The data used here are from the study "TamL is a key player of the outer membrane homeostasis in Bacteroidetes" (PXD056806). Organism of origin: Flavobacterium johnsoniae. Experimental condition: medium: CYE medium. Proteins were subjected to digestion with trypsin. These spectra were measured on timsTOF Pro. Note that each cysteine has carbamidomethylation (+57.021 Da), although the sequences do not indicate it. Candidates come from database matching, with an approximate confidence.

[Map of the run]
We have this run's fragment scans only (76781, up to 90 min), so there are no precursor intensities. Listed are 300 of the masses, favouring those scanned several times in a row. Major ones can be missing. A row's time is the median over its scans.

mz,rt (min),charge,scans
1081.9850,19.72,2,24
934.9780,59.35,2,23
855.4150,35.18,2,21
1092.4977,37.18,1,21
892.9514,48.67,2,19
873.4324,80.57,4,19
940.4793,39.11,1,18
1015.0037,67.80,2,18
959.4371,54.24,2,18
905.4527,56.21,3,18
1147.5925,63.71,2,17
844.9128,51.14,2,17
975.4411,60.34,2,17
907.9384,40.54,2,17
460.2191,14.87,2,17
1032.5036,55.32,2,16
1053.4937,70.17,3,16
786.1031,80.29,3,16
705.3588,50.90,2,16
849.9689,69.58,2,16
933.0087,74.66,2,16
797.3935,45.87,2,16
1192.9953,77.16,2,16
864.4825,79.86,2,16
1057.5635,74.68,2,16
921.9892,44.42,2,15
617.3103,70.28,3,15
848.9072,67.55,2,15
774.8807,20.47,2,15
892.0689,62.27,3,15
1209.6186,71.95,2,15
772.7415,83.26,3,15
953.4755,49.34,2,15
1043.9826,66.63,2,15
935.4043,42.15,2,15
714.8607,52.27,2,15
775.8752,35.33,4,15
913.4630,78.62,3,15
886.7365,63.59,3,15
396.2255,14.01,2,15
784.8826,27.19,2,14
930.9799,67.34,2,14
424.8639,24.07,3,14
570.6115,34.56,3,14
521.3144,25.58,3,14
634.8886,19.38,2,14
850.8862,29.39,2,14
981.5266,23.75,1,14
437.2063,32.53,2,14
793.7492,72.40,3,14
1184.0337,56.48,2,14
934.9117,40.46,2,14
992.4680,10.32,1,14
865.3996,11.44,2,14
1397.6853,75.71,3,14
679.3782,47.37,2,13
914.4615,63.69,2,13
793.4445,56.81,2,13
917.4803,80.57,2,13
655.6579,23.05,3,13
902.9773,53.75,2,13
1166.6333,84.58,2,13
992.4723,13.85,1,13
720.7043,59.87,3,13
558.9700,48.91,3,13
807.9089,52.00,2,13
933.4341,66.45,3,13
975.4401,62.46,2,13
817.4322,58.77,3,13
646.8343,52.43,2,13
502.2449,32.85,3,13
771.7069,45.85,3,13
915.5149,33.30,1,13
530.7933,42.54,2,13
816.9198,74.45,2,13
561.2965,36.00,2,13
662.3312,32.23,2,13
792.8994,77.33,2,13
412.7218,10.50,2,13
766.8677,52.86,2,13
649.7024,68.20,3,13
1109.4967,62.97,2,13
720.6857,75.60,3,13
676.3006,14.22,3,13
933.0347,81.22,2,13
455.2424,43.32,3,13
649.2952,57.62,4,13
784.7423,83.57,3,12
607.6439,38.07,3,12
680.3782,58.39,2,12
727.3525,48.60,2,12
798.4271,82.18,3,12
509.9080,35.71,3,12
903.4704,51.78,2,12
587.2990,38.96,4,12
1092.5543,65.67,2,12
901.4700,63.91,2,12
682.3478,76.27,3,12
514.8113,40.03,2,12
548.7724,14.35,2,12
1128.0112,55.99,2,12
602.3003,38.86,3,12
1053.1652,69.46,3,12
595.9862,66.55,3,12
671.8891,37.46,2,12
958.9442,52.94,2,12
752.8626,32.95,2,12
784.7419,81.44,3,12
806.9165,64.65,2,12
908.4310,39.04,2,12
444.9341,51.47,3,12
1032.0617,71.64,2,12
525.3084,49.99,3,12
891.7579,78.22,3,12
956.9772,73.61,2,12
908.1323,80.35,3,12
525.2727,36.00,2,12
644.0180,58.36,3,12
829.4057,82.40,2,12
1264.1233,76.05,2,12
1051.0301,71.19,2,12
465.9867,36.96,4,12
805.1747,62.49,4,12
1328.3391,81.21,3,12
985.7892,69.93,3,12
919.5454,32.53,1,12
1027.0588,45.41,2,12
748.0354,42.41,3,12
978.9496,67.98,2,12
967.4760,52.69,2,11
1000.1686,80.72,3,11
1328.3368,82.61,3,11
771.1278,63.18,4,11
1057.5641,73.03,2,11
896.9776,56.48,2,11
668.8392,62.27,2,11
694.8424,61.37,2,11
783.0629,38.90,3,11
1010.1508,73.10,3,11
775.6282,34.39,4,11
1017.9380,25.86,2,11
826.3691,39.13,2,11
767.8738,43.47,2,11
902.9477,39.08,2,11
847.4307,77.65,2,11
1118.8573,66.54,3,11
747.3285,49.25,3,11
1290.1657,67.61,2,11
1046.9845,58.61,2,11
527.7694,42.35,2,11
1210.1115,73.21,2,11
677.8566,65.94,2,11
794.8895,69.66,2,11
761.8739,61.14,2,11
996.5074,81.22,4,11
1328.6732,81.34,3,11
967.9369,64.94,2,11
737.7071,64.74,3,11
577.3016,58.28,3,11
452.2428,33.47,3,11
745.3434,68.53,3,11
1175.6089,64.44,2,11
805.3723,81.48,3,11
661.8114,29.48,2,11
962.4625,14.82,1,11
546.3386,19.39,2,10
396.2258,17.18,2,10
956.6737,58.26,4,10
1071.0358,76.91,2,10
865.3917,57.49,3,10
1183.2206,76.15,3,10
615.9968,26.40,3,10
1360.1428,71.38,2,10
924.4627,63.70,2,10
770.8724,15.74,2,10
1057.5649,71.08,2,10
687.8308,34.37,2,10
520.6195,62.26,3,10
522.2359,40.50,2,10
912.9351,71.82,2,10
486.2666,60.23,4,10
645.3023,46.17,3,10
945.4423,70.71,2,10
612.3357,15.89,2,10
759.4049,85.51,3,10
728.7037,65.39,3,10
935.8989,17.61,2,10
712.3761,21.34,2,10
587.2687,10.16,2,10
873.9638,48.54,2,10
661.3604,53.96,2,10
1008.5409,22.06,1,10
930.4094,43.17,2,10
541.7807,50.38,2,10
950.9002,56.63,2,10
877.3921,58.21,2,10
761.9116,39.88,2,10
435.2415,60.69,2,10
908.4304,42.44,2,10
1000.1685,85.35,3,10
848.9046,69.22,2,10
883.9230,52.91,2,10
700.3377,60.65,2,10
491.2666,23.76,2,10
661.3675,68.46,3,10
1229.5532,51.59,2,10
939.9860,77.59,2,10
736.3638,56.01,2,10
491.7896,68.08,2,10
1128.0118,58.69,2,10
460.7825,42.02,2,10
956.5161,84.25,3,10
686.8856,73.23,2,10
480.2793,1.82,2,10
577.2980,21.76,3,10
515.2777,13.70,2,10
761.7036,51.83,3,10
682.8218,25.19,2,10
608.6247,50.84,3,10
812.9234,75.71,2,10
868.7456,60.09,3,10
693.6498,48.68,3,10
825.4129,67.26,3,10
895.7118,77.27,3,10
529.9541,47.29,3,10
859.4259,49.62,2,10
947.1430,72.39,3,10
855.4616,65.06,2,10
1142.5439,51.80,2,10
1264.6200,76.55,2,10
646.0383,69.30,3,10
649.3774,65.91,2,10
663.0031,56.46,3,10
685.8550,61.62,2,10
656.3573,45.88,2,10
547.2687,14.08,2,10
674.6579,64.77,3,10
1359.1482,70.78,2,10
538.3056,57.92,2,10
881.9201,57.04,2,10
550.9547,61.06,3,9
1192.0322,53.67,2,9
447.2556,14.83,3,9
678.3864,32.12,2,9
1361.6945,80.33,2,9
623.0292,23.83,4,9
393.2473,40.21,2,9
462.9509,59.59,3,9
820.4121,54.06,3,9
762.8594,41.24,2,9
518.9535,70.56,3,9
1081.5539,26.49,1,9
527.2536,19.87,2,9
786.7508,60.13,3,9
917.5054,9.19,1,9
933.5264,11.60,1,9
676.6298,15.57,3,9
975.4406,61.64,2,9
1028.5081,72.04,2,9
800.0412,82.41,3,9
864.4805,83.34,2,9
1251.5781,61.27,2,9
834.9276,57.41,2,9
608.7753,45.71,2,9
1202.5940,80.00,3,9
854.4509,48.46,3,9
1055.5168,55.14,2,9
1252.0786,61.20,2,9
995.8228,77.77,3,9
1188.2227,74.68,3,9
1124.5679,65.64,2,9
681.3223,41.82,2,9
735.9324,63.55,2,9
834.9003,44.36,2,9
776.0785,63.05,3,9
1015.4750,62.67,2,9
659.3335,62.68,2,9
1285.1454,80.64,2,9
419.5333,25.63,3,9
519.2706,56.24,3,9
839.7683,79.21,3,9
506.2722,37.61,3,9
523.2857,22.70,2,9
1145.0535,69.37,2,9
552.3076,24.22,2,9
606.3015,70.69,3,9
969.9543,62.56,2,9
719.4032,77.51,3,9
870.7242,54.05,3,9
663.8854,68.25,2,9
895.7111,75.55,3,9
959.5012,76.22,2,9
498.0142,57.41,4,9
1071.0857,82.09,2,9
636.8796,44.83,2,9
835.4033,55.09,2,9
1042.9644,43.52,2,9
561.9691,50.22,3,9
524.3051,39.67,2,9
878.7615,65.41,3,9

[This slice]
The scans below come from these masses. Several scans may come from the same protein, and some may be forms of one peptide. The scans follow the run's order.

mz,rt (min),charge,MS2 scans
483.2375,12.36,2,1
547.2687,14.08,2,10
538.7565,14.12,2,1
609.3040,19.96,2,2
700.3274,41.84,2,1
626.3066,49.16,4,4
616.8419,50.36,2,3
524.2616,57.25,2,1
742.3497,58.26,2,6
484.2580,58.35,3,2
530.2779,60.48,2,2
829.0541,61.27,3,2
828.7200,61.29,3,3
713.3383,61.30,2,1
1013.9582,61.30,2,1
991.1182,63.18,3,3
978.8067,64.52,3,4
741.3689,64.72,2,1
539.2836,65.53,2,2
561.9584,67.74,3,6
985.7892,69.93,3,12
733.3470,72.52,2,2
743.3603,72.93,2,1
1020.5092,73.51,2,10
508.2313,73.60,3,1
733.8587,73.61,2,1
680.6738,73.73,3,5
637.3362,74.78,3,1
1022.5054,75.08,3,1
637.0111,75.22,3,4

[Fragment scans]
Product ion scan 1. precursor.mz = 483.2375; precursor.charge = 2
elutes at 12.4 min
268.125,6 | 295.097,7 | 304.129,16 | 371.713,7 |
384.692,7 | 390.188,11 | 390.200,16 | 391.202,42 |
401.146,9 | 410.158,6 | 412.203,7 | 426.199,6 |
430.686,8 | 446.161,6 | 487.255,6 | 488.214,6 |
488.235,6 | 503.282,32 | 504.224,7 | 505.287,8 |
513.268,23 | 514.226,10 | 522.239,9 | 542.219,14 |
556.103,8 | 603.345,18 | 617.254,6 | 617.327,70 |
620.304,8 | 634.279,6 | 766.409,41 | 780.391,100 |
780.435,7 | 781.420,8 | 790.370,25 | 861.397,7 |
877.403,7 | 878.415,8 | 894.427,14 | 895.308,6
Top candidate: ANYNINEK [firm]
From: SusC-like TonB-dependent receptor (Fjoh_0736, A5FLZ8)
Ions assigned:
390.200: y3
391.202: int. YNI
503.282: y4
617.327: y5
780.391: y6
877.403: y7-NH3
878.415: y7-NH3 M+1
894.427: y7

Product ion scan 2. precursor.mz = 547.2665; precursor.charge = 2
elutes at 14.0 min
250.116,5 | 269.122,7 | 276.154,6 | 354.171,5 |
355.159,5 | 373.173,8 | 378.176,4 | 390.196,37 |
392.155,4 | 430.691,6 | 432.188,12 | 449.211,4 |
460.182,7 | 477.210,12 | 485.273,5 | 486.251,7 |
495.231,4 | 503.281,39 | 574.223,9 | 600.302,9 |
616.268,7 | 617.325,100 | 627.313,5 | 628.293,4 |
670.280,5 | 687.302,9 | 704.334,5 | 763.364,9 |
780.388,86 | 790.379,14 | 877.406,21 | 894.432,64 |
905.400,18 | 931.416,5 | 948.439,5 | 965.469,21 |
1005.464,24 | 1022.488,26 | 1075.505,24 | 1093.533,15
Against scan 1, this peptide measures about 128.06 Da heavier. The peaks in common include that scan's y3, y4, y5, y6 and y7.
Top candidate: AGANYNINEK [firm]
From: SusC-like TonB-dependent receptor (Fjoh_0736, A5FLZ8)
Ions assigned:
276.154: y2
373.173: y3-NH3
390.196: y3
392.155: int. NYN
449.211: a5
460.182: b5-NH3
477.210: b5
485.273: y4-H2O
486.251: y4-NH3
503.281: y4
574.223: b6-NH3
600.302: y5-NH3
617.325: y5
687.302: b7-NH3
704.334: b7
763.364: y6-NH3
780.388: y6
877.406: y7-NH3
894.432: y7
948.439: y8-NH3
965.469: y8
1005.464: y9-NH3
1022.488: y9

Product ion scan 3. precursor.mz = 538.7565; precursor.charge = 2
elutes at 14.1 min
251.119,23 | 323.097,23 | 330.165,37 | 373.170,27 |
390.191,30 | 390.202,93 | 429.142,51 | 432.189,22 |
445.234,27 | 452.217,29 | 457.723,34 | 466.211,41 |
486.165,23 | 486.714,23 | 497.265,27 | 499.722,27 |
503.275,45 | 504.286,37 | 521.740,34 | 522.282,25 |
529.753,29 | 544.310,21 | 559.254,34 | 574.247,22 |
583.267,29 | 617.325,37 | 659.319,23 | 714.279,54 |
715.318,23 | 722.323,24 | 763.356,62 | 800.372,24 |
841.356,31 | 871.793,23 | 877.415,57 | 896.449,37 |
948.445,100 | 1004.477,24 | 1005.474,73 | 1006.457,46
Top candidate: AGAN(-17.03)YNINEK [speculative]; else AGANYN(-17.03)INEK [speculative]
From: SusC-like TonB-dependent receptor (Fjoh_0736, A5FLZ8), if the peptide is right
Ions assigned, taking the likeliest candidate:
373.170: y3-NH3
390.202: y3
466.211: y8-NH3^2
503.275: y4
529.753: precursor-H2O^2
617.325: y5
763.356: y6-NH3
877.415: y7
948.445: y8
1005.474: y9

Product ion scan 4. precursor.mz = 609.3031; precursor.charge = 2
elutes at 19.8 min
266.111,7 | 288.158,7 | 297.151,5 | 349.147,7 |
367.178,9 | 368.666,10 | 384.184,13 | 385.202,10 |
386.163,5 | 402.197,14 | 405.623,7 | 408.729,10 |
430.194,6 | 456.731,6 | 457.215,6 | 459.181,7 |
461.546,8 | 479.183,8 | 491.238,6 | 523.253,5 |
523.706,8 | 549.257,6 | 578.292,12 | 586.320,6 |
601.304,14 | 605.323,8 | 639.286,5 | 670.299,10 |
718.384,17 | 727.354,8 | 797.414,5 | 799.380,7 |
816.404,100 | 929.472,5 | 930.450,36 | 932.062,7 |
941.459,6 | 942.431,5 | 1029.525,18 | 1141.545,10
Top candidate: STVNPN(+0.98)LTNEK [tentative]
From: SusC-like TonB-dependent receptor (Fjoh_0736, A5FLZ8), if the peptide is right
Ions assigned:
288.158: b3
384.184: b4-H2O
402.197: b4
456.731: y8-H2O^2
457.215: y8-NH3^2
491.238: y4
586.320: y5-H2O
670.299: int. PN(+0.98)LTNE
727.354: b7
799.380: y7-NH3
816.404: y7
930.450: y8
1029.525: y9

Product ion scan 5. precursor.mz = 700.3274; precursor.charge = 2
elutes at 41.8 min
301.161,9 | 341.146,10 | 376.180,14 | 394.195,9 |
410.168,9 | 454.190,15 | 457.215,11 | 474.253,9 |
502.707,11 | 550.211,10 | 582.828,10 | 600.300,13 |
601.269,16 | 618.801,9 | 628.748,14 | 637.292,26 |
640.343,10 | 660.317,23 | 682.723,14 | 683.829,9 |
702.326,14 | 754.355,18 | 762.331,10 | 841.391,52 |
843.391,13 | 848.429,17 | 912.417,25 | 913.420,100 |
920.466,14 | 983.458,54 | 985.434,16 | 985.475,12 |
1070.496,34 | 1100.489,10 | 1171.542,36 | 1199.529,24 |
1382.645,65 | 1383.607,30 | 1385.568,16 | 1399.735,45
Top candidate: VTVDANYNFNDK [good]
From: SusC-like TonB-dependent receptor (Fjoh_0736, A5FLZ8)
Ions assigned:
376.180: y3
600.300: b6
637.292: y5
985.434: y8
1199.529: y10

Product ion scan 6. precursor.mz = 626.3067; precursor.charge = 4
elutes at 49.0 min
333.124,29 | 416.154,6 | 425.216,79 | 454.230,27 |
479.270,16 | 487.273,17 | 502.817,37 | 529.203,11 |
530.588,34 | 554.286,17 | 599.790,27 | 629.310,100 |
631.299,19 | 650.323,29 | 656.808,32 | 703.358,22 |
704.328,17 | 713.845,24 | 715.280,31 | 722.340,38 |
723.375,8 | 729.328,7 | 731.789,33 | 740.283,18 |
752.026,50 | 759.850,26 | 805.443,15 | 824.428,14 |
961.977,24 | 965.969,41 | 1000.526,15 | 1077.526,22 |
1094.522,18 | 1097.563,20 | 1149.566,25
Top candidate: AGANYNINEKHNVYVNAGFYSR via the M+1 peak [speculative]; else AGANYNINEKHN(+0.98)VYVNAGFYSR [speculative]
From: SusC-like TonB-dependent receptor (Fjoh_0736, A5FLZ8), if the peptide is right
Ions assigned, taking the likeliest candidate:
425.216: y3
479.270: int. KHNV
629.310: y5
704.328: b7
713.845: y12^2
1094.522: y18^2

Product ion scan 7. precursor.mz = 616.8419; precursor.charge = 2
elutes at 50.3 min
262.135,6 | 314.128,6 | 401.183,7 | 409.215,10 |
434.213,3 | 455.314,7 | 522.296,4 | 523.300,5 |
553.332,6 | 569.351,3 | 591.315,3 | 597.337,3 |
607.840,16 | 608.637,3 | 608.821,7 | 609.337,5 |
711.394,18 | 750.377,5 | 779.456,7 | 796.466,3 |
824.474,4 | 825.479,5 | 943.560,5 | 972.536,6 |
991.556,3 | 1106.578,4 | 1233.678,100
Top candidate: RLNVNNLFDK [firm]
From: SusC-like TonB-dependent receptor (Fjoh_0736, A5FLZ8)
Ions assigned:
262.135: y2
409.215: y3
522.296: y4
569.351: a5
597.337: b5
607.840: precursor-H2O^2
711.394: b6
750.377: y6
824.474: b7

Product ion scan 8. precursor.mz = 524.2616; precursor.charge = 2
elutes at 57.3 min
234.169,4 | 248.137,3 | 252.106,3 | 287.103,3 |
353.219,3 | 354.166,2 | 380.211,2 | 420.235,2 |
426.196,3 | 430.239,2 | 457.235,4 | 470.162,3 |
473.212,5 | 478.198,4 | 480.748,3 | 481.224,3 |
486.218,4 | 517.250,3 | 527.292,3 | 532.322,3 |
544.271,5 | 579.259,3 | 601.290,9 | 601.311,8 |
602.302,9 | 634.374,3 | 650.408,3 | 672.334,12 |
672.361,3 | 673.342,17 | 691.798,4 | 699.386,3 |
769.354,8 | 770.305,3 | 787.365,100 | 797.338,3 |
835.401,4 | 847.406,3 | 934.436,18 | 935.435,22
Top candidate: LFDAGFSYK [firm]
From: SusC-like TonB-dependent receptor (Fjoh_0736, A5FLZ8)
Ions assigned:
544.271: y4
601.290: y5
672.334: y6
769.354: y7-H2O
787.365: y7
934.436: y8
935.435: y8 M+1

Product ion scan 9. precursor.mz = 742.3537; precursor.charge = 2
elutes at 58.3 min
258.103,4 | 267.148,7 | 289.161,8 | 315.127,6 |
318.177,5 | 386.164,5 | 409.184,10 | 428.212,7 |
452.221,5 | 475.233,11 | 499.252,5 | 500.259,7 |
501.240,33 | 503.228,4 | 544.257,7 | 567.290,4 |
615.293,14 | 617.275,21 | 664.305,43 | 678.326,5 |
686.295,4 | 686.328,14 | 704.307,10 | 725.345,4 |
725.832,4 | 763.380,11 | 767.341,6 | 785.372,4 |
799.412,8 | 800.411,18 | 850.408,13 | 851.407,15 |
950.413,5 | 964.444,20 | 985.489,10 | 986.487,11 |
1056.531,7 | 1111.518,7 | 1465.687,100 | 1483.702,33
Top candidate: QPFFNSVYPN(+0.98)NR [good]; else QPFFNSVYPNN(+0.98)R [speculative]
From: SusC-like TonB-dependent receptor (Fjoh_0736, A5FLZ8)
Ions assigned, taking the likeliest candidate:
289.161: y2
501.240: y4
503.228: b4-NH3
617.275: b5-NH3
664.305: y5
678.326: y11^2
704.307: b6-NH3
763.380: y6
850.408: y7
964.444: y8
1111.518: y9
1483.702: precursor

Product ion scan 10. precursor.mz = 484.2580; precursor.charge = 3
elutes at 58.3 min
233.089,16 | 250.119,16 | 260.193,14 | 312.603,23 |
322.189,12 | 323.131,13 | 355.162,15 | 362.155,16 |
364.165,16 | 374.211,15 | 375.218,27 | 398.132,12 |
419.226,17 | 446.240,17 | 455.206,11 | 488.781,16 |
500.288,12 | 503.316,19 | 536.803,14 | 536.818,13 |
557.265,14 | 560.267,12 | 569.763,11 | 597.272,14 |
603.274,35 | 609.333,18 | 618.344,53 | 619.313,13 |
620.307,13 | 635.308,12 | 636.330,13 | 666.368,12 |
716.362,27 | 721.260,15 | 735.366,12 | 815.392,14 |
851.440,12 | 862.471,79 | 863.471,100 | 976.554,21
Top candidate: TNYPLPFDKDLK [firm]
From: Beta-xylanase (SAMN05444388_12214, A0A1M5W1K5)
Ions assigned:
260.193: y2
374.211: y6-H2O^2
375.218: y3
503.316: y4
536.803: y9^2
603.274: int. PFDKD
609.333: y10-H2O^2
618.344: y5
716.362: int. PFDKDL
815.392: b7-H2O
862.471: y7

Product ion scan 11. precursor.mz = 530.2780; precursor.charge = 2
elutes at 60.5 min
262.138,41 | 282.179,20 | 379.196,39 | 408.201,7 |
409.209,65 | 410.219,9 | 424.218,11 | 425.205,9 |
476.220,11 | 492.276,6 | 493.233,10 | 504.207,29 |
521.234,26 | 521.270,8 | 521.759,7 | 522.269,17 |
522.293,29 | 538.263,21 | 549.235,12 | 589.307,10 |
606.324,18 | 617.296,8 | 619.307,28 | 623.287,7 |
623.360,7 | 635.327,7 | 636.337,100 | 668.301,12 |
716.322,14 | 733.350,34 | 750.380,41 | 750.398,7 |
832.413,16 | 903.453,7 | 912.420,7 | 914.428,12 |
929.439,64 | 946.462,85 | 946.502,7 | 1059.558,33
Top candidate: LNVN(-17.03)NLFDK [tentative]; else LN(-17.03)VNNLFDK [speculative]; else LNVNN(-17.03)LFDK [speculative]
From: SusC-like TonB-dependent receptor (Fjoh_0736, A5FLZ8), if the peptide is right
Ions assigned, taking the likeliest candidate:
262.138: y2
408.201: y7-NH3^2
409.209: y3
424.218: b4
521.234: b5-NH3
521.270: precursor-H2O^2
521.759: precursor-NH3^2
522.293: y4
538.263: b5
619.307: y5-NH3
636.337: y5
716.322: y6-NH3
733.350: y6
832.413: y7
929.439: y8-NH3
946.462: y8

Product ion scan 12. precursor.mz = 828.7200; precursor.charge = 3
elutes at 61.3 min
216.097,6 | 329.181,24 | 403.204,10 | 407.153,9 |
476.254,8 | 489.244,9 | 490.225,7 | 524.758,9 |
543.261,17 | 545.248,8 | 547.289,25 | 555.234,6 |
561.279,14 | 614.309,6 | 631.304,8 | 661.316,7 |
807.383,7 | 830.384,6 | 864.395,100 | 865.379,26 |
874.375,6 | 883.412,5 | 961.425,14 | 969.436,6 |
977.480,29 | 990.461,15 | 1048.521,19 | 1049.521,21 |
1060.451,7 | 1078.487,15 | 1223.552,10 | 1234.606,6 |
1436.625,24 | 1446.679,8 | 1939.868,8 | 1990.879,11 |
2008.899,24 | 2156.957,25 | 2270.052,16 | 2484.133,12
Top candidate: TNIFADDNVSSSNAALGTYAS(-18.01)NNR [speculative]; else TNIFADDNVSSSNAALGT(-18.01)YASNNR [speculative]
From: SusC-like TonB-dependent receptor (Fjoh_0736, A5FLZ8), if the peptide is right
Ions assigned, taking the likeliest candidate:
216.097: b2
329.181: b3
403.204: y3
476.254: b4
489.244: y9^2
524.758: y10^2
543.261: y5
547.289: b5
807.383: y7
864.395: y8
969.436: y19^2
977.480: y9
990.461: b9
1048.521: y10
1049.521: y10 M+1
1060.451: b10-NH3
1078.487: y21^2
1436.625: b14
1990.879: y20-H2O
2008.899: y20
2484.133: precursor

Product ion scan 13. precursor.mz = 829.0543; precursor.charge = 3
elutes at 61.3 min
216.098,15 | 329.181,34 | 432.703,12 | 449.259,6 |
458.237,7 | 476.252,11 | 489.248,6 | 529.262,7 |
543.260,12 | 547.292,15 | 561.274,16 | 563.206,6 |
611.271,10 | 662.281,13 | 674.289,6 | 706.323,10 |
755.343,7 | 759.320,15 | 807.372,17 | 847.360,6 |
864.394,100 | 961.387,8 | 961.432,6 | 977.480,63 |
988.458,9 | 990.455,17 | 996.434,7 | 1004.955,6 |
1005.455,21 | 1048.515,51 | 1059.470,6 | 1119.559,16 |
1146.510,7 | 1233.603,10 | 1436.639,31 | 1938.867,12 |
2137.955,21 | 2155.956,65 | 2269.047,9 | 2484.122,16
Top candidate: no peptide assigned

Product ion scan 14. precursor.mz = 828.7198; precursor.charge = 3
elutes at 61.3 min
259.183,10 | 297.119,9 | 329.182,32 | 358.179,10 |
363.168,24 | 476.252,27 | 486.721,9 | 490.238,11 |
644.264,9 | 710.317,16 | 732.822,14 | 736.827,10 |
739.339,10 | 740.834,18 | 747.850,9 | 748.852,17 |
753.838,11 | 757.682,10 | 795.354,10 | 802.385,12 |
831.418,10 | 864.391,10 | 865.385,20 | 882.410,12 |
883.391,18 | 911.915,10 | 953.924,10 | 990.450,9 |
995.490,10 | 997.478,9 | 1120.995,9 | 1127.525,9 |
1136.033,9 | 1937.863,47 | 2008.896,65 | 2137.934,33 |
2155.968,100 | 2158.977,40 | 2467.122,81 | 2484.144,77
Top candidate: TNIFADDNVSS(-18.01)SNAALGTYASNNR [speculative]; else TNIFADDNVS(-18.01)SSNAALGTYASNNR [speculative]; else TNIFADDNVSSS(-18.01)NAALGTYASNNR [speculative]
From: SusC-like TonB-dependent receptor (Fjoh_0736, A5FLZ8), if the peptide is right
Ions assigned, taking the likeliest candidate:
329.182: b3
476.252: b4
490.238: y4
739.339: y15-NH3^2
747.850: y15^2
864.391: y8-H2O
865.385: y8-NH3
882.410: y8
911.915: y18^2
990.450: b9
995.490: y9
1937.863: y19
2008.896: y20
2137.934: y21-H2O
2155.968: y21
2484.144: precursor

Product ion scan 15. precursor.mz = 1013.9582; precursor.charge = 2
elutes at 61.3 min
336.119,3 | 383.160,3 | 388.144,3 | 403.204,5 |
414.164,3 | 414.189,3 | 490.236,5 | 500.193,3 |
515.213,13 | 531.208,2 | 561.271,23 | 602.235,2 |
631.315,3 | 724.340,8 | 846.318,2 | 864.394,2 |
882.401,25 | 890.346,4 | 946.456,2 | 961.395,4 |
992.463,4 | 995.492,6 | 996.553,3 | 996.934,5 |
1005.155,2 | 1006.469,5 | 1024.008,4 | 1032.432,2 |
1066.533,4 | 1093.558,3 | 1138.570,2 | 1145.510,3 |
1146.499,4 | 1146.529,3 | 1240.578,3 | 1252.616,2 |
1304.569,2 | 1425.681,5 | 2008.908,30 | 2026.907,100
Top candidate: ADDNVSSSNAALGTYASNNR [firm]
From: SusC-like TonB-dependent receptor (Fjoh_0736, A5FLZ8)
Ions assigned:
403.204: y3
490.236: y4
515.213: b5
561.271: y5
602.235: b6
724.340: y6
864.394: y8-H2O
882.401: y8
890.346: b9
961.395: b10
995.492: y9
1032.432: b11
1066.533: y10
1145.510: b12
1425.681: y14
2026.907: precursor

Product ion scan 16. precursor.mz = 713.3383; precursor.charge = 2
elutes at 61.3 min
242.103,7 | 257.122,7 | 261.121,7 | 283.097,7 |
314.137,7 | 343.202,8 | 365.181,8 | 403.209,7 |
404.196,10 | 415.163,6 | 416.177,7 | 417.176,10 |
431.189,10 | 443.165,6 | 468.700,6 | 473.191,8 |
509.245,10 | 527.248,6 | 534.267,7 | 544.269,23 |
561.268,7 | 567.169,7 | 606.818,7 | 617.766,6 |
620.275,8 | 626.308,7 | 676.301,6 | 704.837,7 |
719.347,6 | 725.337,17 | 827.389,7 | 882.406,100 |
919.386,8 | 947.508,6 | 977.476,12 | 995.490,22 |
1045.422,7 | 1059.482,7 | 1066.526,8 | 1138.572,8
Compared with scan 15, the neutral mass is about 601.24 Da lighter. The peaks in common include scan 15's y3, y5, y8, y9 and y10. Moved by the same mass: that scan's b11 to 431.189 (b5 here), b12 to 544.269 (b6 here).
Top candidate: SSNAALGTYASNNR [good]
From: SusC-like TonB-dependent receptor (Fjoh_0736, A5FLZ8)
Ions assigned:
257.122: int. NAA
261.121: a3
403.209: y3
404.196: y7-H2O^2
431.189: b5
527.248: b6-NH3
544.269: b6
561.268: y5
626.308: y12^2
882.406: y8
977.476: y9-H2O
995.490: y9
1066.526: y10

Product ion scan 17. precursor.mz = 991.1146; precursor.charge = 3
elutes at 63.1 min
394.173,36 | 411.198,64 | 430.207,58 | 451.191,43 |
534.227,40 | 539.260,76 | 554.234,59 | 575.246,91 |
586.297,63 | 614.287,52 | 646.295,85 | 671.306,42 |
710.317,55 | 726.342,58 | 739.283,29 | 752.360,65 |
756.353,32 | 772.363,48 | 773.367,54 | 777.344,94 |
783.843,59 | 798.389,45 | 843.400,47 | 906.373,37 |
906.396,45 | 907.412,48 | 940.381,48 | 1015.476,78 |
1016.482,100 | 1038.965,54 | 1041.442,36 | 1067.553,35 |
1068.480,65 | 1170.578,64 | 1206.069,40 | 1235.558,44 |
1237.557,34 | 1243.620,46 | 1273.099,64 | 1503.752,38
Top candidate: GNASVNAYYQADNTPVAGYTAATVYM(+15.99)DK [good]
From: SusC-like TonB-dependent receptor (Fjoh_0736, A5FLZ8)
Ions assigned:
411.198: b5-H2O
554.234: y4-H2O
586.297: a7
614.287: b7
671.306: y5
772.363: y6
777.344: b8
843.400: y7
1015.476: y9
1016.482: y19^2
1068.480: b10
1206.069: y22-H2O^2
1235.558: y11

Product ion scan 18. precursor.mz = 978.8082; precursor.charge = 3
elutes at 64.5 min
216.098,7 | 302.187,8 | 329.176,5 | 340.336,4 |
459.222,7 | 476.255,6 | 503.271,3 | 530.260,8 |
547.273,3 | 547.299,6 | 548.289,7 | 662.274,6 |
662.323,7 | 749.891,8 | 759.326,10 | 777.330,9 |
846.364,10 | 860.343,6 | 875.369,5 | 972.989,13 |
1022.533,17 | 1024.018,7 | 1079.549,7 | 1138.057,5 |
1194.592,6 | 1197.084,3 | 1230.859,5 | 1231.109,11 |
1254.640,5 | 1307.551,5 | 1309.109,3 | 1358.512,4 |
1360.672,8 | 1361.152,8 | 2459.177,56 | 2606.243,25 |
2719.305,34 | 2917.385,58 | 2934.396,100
Top candidate: TNIFADDNVSSSNAALGTYASNNRLYR [good]
From: SusC-like TonB-dependent receptor (Fjoh_0736, A5FLZ8)
Ions assigned:
216.098: b2
329.176: b3
459.222: b4-NH3
476.255: b4
530.260: b5-NH3
547.299: b5
662.323: b6
749.891: y13^2
759.326: b7-H2O
777.330: b7
972.989: y18^2
1022.533: y19^2
1079.549: y20^2
1194.592: y22^2
2459.177: y23
2606.243: y24
2719.305: y25

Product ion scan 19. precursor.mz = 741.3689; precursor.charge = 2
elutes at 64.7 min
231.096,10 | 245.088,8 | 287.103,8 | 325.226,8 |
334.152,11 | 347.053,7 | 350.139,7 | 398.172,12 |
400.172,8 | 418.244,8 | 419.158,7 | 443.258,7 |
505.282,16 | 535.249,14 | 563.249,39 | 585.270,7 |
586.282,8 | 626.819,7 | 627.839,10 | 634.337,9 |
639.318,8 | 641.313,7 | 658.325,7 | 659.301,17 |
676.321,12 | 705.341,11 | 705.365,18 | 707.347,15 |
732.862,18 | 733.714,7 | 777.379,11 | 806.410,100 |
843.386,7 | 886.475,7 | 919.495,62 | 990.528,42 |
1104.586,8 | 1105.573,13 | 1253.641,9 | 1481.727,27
Top candidate: TEFNAITAENIMK [firm]
From: Beta-xylanase (SAMN05444388_12214, A0A1M5W1K5)
Ions assigned:
231.096: b2
505.282: y4
535.249: a5
563.249: b5
658.325: b6-H2O
659.301: b6-NH3
676.321: b6
705.365: y6
732.862: precursor-NH3^2
777.379: b7
806.410: y7
919.495: y8
990.528: y9
1104.586: y10
1481.727: precursor

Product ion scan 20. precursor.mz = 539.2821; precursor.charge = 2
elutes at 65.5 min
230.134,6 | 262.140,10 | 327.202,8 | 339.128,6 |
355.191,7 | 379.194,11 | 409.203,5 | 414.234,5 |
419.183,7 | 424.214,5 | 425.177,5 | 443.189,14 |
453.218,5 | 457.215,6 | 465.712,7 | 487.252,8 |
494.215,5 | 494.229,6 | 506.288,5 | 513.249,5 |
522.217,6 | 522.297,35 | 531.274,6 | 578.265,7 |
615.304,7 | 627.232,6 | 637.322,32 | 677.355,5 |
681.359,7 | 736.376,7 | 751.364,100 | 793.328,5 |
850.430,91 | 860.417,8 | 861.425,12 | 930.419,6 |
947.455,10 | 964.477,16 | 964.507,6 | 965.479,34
Top candidate: LNVNN(+0.98)LFDK [firm]
From: SusC-like TonB-dependent receptor (Fjoh_0736, A5FLZ8)
Ions assigned:
262.140: y2
327.202: b3
409.203: y3
424.214: b4-NH3
443.189: int. NVNN(+0.98)
522.297: y4
637.322: y5
751.364: y6
850.430: y7
947.455: y8-NH3
964.477: y8

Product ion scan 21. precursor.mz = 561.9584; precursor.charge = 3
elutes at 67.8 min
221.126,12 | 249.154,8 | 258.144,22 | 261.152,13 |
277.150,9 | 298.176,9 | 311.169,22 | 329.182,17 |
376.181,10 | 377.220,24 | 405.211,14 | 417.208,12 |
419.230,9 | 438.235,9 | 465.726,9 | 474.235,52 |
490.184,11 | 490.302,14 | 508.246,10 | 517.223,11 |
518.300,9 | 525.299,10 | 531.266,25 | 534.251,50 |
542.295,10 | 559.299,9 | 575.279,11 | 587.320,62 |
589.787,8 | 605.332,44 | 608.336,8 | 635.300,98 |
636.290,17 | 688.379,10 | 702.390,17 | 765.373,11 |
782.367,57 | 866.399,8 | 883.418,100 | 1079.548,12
Top candidate: LYAGLSPVTFTSADNK [firm]
From: SusC-like TonB-dependent receptor (Fjoh_0736, A5FLZ8)
Ions assigned:
258.144: int. GLS
261.152: y2
277.150: b2
298.176: int. LSP
329.182: int. AGLS
376.181: y3
377.220: a4
405.211: b4
490.302: a5
517.223: y5-NH3
518.300: b5
531.266: y10-H2O^2
534.251: y5
575.279: y11-NH3^2
587.320: b6-H2O
605.332: b6
635.300: y6
702.390: b7
782.367: y7
866.399: y8-NH3
883.418: y8
1079.548: y10

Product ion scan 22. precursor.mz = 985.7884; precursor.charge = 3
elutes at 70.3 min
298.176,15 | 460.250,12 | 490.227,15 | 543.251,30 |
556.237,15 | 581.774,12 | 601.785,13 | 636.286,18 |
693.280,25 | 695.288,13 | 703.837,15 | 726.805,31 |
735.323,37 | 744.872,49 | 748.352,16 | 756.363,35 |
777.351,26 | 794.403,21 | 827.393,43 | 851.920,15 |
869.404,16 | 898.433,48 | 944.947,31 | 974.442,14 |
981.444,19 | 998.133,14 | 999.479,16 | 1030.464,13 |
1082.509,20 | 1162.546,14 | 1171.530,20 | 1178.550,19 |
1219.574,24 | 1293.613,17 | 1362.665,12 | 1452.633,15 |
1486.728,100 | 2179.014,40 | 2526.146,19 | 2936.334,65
Relative to scan 17, the neutral mass is about 15.98 Da lighter. The peaks in common include that scan's b8. Moved by the same mass: scan 17's y9 to 999.479, y11 to 1219.574.
Top candidate: GNASVNAYYQADNTPVAGYTAATVYMDK [good]
From: SusC-like TonB-dependent receptor (Fjoh_0736, A5FLZ8)
Ions assigned:
298.176: int. TPV
543.251: b6
556.237: y4
581.774: y10^2
601.785: y11-NH3^2
756.363: y6
777.351: b8
794.403: y15^2
827.393: y7
898.433: y8
999.479: y9
1162.546: y10
1171.530: y21^2
1219.574: y11
1486.728: y14
2179.014: y20

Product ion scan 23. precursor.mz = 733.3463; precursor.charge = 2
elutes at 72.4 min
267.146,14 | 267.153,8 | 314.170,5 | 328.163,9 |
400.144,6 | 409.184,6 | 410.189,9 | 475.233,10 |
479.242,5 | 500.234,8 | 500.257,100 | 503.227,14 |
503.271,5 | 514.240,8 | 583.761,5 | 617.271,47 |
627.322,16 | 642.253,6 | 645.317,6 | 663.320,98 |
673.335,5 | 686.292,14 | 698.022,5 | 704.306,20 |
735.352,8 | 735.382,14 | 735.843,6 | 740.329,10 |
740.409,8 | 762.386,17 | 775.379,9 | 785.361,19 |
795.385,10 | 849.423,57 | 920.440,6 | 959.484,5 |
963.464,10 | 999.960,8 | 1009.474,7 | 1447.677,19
Top candidate: (-17.03)-QPFFNSVYPNNR [good]
From: SusC-like TonB-dependent receptor (Fjoh_0736, A5FLZ8)
Ions assigned:
328.163: a3
409.184: int. FFN
475.233: a4
500.257: y4
503.227: b4
617.271: b5
663.320: y5
686.292: b6-H2O
704.306: b6
762.386: y6
785.361: b7-H2O
849.423: y7
963.464: y8

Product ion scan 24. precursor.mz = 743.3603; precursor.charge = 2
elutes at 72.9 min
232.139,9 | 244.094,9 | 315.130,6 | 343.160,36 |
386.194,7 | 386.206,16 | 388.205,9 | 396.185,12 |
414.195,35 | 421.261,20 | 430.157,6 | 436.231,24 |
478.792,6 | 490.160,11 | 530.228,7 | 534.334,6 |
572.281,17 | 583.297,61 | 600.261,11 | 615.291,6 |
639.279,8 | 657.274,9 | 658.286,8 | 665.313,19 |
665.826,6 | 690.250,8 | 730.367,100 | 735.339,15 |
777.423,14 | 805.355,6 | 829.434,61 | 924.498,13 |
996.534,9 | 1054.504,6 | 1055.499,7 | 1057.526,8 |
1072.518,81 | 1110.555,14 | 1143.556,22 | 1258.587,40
Top candidate: GVADANQ(+0.98)VFFGFGR [fair]; else GVADAN(+0.98)QVFFGFGR [speculative]
From: SusC-like TonB-dependent receptor (Fjoh_0736, A5FLZ8)
Ions assigned, taking the likeliest candidate:
232.139: y2
244.094: int. NQ(+0.98)
315.130: int. ANQ(+0.98)
343.160: b4
396.185: b5-H2O
414.195: b5
430.157: int. DANQ(+0.98)
436.231: y4
572.281: y10^2
583.297: y5
665.313: y12^2
730.367: y6
829.434: y7
1055.499: y9-NH3
1072.518: y9
1143.556: y10
1258.587: y11

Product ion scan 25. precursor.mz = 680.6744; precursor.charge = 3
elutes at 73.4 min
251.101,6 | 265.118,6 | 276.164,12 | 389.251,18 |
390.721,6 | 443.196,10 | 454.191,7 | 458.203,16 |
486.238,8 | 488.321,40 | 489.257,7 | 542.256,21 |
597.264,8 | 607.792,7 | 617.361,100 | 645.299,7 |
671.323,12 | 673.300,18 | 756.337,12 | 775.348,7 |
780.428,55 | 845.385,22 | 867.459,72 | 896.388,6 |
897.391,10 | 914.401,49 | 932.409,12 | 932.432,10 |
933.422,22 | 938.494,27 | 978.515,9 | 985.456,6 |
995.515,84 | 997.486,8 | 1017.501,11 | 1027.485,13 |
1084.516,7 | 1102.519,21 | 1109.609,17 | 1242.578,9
Top candidate: VGDAAQMTASLGASYEVLTR [firm]
From: SusC-like TonB-dependent receptor (Fjoh_0736, A5FLZ8)
Ions assigned:
251.101: int. SY
276.164: y2
389.251: y3
390.721: y6^2
488.321: y4
489.257: y9-H2O^2
542.256: b6
617.361: y5
645.299: a7
673.300: b7
756.337: b8-H2O
780.428: y6
845.385: b9
867.459: y7
914.401: b10-H2O
932.409: b10
938.494: y8
995.515: y9
1027.485: b11-H2O
1084.516: b12-H2O
1102.519: b12
1242.578: b14-H2O

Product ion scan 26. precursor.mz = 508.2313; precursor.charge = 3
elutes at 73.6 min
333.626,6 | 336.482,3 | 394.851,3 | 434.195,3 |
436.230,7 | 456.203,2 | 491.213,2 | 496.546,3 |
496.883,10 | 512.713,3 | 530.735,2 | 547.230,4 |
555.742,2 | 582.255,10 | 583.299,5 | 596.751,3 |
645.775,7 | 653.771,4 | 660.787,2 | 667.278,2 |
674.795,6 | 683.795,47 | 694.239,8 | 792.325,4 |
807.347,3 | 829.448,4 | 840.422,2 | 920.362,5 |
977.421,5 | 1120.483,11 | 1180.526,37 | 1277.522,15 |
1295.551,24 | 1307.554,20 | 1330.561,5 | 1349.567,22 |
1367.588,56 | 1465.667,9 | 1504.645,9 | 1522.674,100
Top candidate: GVADANQVFFGFGR with a calcium ion in place of two protons (+37.947 Da); the site is not settled [tentative]
From: SusC-like TonB-dependent receptor (Fjoh_0736, A5FLZ8), if the peptide is right
Ions assigned:
436.230: y4
456.203: y12^3
583.299: y5
674.795: y12-H2O^2
683.795: y12^2
694.239: b7
829.448: y7
1277.522: y11-H2O
1295.551: y11
1330.561: b13-H2O
1349.567: y12-NH3
1465.667: y13
1522.674: precursor

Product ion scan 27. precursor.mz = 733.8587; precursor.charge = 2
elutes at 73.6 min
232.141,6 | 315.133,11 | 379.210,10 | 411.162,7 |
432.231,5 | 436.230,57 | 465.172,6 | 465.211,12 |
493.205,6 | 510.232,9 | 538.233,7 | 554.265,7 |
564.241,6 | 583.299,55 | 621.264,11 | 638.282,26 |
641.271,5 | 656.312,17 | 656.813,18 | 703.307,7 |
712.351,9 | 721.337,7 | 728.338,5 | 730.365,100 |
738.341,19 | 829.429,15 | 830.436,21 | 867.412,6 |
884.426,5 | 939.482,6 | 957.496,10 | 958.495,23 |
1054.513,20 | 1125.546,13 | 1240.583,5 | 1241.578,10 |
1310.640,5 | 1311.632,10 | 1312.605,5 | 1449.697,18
Top candidate: GVAD(-18.01)ANQVFFGFGR [good]
From: SusC-like TonB-dependent receptor (Fjoh_0736, A5FLZ8)
Ions assigned:
232.141: y2
379.210: y3
411.162: int. D(-18.01)ANQ
436.230: y4
493.205: b6-NH3
510.232: b6
583.299: y5
621.264: b7-NH3
638.282: b7
730.365: y6
829.429: y7
867.412: b9-NH3
884.426: b9
957.496: y8
1054.513: y9-NH3
1125.546: y10-NH3
1310.640: y12

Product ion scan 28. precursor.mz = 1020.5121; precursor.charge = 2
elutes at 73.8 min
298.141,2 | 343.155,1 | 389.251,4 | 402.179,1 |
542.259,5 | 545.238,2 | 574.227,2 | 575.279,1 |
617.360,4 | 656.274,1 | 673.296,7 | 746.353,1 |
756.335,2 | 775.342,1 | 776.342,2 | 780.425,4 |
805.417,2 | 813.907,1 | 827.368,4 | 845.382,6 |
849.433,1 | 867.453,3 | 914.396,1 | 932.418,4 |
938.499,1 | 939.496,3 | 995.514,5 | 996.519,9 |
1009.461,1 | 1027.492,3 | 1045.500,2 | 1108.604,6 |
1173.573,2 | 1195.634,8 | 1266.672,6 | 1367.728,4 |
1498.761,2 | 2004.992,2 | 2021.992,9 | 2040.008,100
Same neutral mass as scan 25, at another charge and at about the same time. Shared peaks include scan 25's b9, b10, y3, y5, y6, y7, y8 and y9.
Top candidate: VGDAAQMTASLGASYEVLTR [firm]
From: SusC-like TonB-dependent receptor (Fjoh_0736, A5FLZ8)
Ions assigned:
389.251: y3
402.179: int. AAQM
542.259: b6
617.360: y5
656.274: b7-NH3
673.296: b7
756.335: b8-H2O
780.425: y6
813.907: y15^2
827.368: b9-H2O
845.382: b9
849.433: y16^2
867.453: y7
914.396: b10-H2O
932.418: b10
938.499: y8
995.514: y9
1027.492: b11-H2O
1045.500: b11
1108.604: y10
1173.573: b13
1195.634: y11
1266.672: y12
1367.728: y13
1498.761: y14
2040.008: precursor

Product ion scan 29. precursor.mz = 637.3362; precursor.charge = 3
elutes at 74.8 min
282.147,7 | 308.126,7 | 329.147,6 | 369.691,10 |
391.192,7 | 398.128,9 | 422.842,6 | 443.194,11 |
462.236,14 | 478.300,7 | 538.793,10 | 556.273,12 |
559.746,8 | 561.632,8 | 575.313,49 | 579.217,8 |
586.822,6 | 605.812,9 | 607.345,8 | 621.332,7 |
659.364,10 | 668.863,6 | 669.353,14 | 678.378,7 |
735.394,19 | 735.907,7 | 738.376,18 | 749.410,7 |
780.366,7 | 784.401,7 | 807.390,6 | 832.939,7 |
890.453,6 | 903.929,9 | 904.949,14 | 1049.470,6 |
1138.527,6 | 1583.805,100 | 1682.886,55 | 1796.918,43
Against scan 20, the neutral mass is about 832.44 Da heavier. Moved by the same mass: scan 20's y6 to 1583.805 (y13 here), y7 to 1682.886 (y14 here), y8 to 1796.918 (y15 here).
Top candidate: LNVNN(+0.98)LFDKIYIAESR [good]; else LN(+0.98)VNNLFDKIYIAESR [speculative]; else LNVN(+0.98)NLFDKIYIAESR [speculative]
From: SusC-like TonB-dependent receptor (Fjoh_0736, A5FLZ8)
Ions assigned, taking the likeliest candidate:
329.147: int. VNN(+0.98)
369.691: y6^2
391.192: y3
462.236: y4
538.793: y9-H2O^2
556.273: b5
561.632: y14^3
575.313: y5
586.822: b10^2
621.332: y10^2
668.863: y11-H2O^2
669.353: b6
735.394: y12^2
738.376: y6
832.939: y14-H2O^2
890.453: y15-NH3^2
1583.805: y13
1682.886: y14
1796.918: y15

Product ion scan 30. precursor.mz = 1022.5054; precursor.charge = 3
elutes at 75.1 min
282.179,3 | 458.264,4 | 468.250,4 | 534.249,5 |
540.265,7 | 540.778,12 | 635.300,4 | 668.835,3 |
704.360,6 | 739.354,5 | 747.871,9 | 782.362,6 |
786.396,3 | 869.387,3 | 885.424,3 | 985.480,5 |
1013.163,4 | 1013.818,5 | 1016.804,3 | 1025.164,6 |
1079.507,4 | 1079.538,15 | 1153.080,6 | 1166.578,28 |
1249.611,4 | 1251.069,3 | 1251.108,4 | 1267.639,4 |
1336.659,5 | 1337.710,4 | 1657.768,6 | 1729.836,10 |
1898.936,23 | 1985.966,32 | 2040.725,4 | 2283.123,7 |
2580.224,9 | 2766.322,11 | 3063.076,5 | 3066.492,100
Top candidate: VTVDANYNFNDKLYAGLSPVTFTSADNK via the M+1 peak [good]
From: SusC-like TonB-dependent receptor (Fjoh_0736, A5FLZ8)
Ions assigned:
282.179: b3-H2O
468.250: b5-H2O
534.249: y5
540.265: y10^2
635.300: y6
668.835: y13^2
704.360: y14^2
739.354: b13-NH3^2
747.871: b13^2
782.362: y7
1079.538: y10
1166.578: y11
1336.659: y13
1657.768: b14
1898.936: b17
1985.966: b18
2283.123: b21

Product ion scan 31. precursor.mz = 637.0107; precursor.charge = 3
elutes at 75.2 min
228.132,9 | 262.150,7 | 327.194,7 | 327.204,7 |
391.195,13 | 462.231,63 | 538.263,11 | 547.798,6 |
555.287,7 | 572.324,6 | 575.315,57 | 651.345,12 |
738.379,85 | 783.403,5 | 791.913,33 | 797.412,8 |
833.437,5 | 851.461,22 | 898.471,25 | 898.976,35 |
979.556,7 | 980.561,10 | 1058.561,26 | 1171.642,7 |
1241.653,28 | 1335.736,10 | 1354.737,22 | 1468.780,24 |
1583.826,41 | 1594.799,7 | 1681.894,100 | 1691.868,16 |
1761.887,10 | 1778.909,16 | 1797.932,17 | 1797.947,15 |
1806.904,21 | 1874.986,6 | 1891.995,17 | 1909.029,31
Against scan 29, the neutral mass is about 0.98 Da lighter. The peaks in common include that scan's y3, y4, y5 and y6. Shifted by that mass: that scan's b5 to 555.287, y14 to 1681.894.
Top candidate: LNVNNLFDKIYIAESR [firm]
From: SusC-like TonB-dependent receptor (Fjoh_0736, A5FLZ8)
Ions assigned:
228.132: b2
262.150: y2
327.204: b3
391.195: y3
462.231: y4
538.263: b5-NH3
547.798: y9^2
555.287: b5
575.315: y5
651.345: b6-NH3
738.379: y6
783.403: y13-NH3^2
791.913: y13^2
851.461: y7
898.471: y15^2
898.976: y15^2 M+1
979.556: y8
1058.561: b9
1171.642: b10
1241.653: y10
1354.737: y11
1468.780: y12
1681.894: y14
1778.909: y15-NH3
1909.029: precursor

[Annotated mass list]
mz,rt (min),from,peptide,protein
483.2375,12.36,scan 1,ANYNINEK,SusC-like TonB-dependent receptor (A5FLZ8)
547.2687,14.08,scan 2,AGANYNINEK,SusC-like TonB-dependent receptor (A5FLZ8)
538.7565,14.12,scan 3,AGAN(-17.03)YNINEK (only a guess),"SusC-like TonB-dependent receptor (A5FLZ8), if the peptide is right"
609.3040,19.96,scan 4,STVNPN(+0.98)LTNEK (uncertain),"SusC-like TonB-dependent receptor (A5FLZ8), if the peptide is right"
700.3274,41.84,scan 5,VTVDANYNFNDK,SusC-like TonB-dependent receptor (A5FLZ8)
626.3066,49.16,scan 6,AGANYNINEKHNVYVNAGFYSR via the M+1 peak (only a guess),"SusC-like TonB-dependent receptor (A5FLZ8), if the peptide is right"
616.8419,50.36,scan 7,RLNVNNLFDK,SusC-like TonB-dependent receptor (A5FLZ8)
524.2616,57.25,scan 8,LFDAGFSYK,SusC-like TonB-dependent receptor (A5FLZ8)
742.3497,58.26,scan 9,QPFFNSVYPN(+0.98)NR (site uncertain),SusC-like TonB-dependent receptor (A5FLZ8)
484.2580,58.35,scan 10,TNYPLPFDKDLK,Beta-xylanase (A0A1M5W1K5)
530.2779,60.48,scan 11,LNVN(-17.03)NLFDK (only a guess),"SusC-like TonB-dependent receptor (A5FLZ8), if the peptide is right"
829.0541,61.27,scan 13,unknown,-
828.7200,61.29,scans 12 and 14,TNIFADDNVSSSNAALGTYAS(-18.01)NNR (only a guess),"SusC-like TonB-dependent receptor (A5FLZ8), if the peptide is right"
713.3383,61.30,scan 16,SSNAALGTYASNNR,SusC-like TonB-dependent receptor (A5FLZ8)
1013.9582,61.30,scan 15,ADDNVSSSNAALGTYASNNR,SusC-like TonB-dependent receptor (A5FLZ8)
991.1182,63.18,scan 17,GNASVNAYYQADNTPVAGYTAATVYM(+15.99)DK,SusC-like TonB-dependent receptor (A5FLZ8)
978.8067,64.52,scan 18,TNIFADDNVSSSNAALGTYASNNRLYR,SusC-like TonB-dependent receptor (A5FLZ8)
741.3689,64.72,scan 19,TEFNAITAENIMK,Beta-xylanase (A0A1M5W1K5)
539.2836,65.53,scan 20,LNVNN(+0.98)LFDK,SusC-like TonB-dependent receptor (A5FLZ8)
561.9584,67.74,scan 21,LYAGLSPVTFTSADNK,SusC-like TonB-dependent receptor (A5FLZ8)
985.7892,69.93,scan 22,GNASVNAYYQADNTPVAGYTAATVYMDK,SusC-like TonB-dependent receptor (A5FLZ8)
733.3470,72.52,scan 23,(-17.03)-QPFFNSVYPNNR,SusC-like TonB-dependent receptor (A5FLZ8)
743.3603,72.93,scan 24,GVADANQ(+0.98)VFFGFGR (site uncertain),SusC-like TonB-dependent receptor (A5FLZ8)
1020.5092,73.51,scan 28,VGDAAQMTASLGASYEVLTR,SusC-like TonB-dependent receptor (A5FLZ8)
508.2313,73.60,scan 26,GVADANQVFFGFGR with a calcium ion in place of two protons (+37.947 Da) (unlocalised) (only a guess),"SusC-like TonB-dependent receptor (A5FLZ8), if the peptide is right"
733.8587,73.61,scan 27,GVAD(-18.01)ANQVFFGFGR,SusC-like TonB-dependent receptor (A5FLZ8)
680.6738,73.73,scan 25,VGDAAQMTASLGASYEVLTR,SusC-like TonB-dependent receptor (A5FLZ8)
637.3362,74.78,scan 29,LNVNN(+0.98)LFDKIYIAESR (site uncertain),SusC-like TonB-dependent receptor (A5FLZ8)
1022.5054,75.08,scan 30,VTVDANYNFNDKLYAGLSPVTFTSADNK via the M+1 peak,SusC-like TonB-dependent receptor (A5FLZ8)
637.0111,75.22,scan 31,LNVNNLFDKIYIAESR,SusC-like TonB-dependent receptor (A5FLZ8)

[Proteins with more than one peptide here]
- Scans 1, 2, 5, 7, 8, 9, 15, 16, 17, 18, 20, 21, 22, 23, 24, 25, 27, 28, 29, 30 and 31: 16 peptides of SusC-like TonB-dependent receptor (Fjoh_0736, A5FLZ8). These scans cover residues 634-643, 656-667, 766-793, 796-843, 853-861 and 875-932 of its 942 residues. Scans 3, 4, 6, 11, 12, 14 and 26 may belong here too.
- Scans 10 and 19: 2 peptides of Beta-xylanase (SAMN05444388_12214, A0A1M5W1K5). These scans cover residues 60-72 and 342-353 of its 369 residues.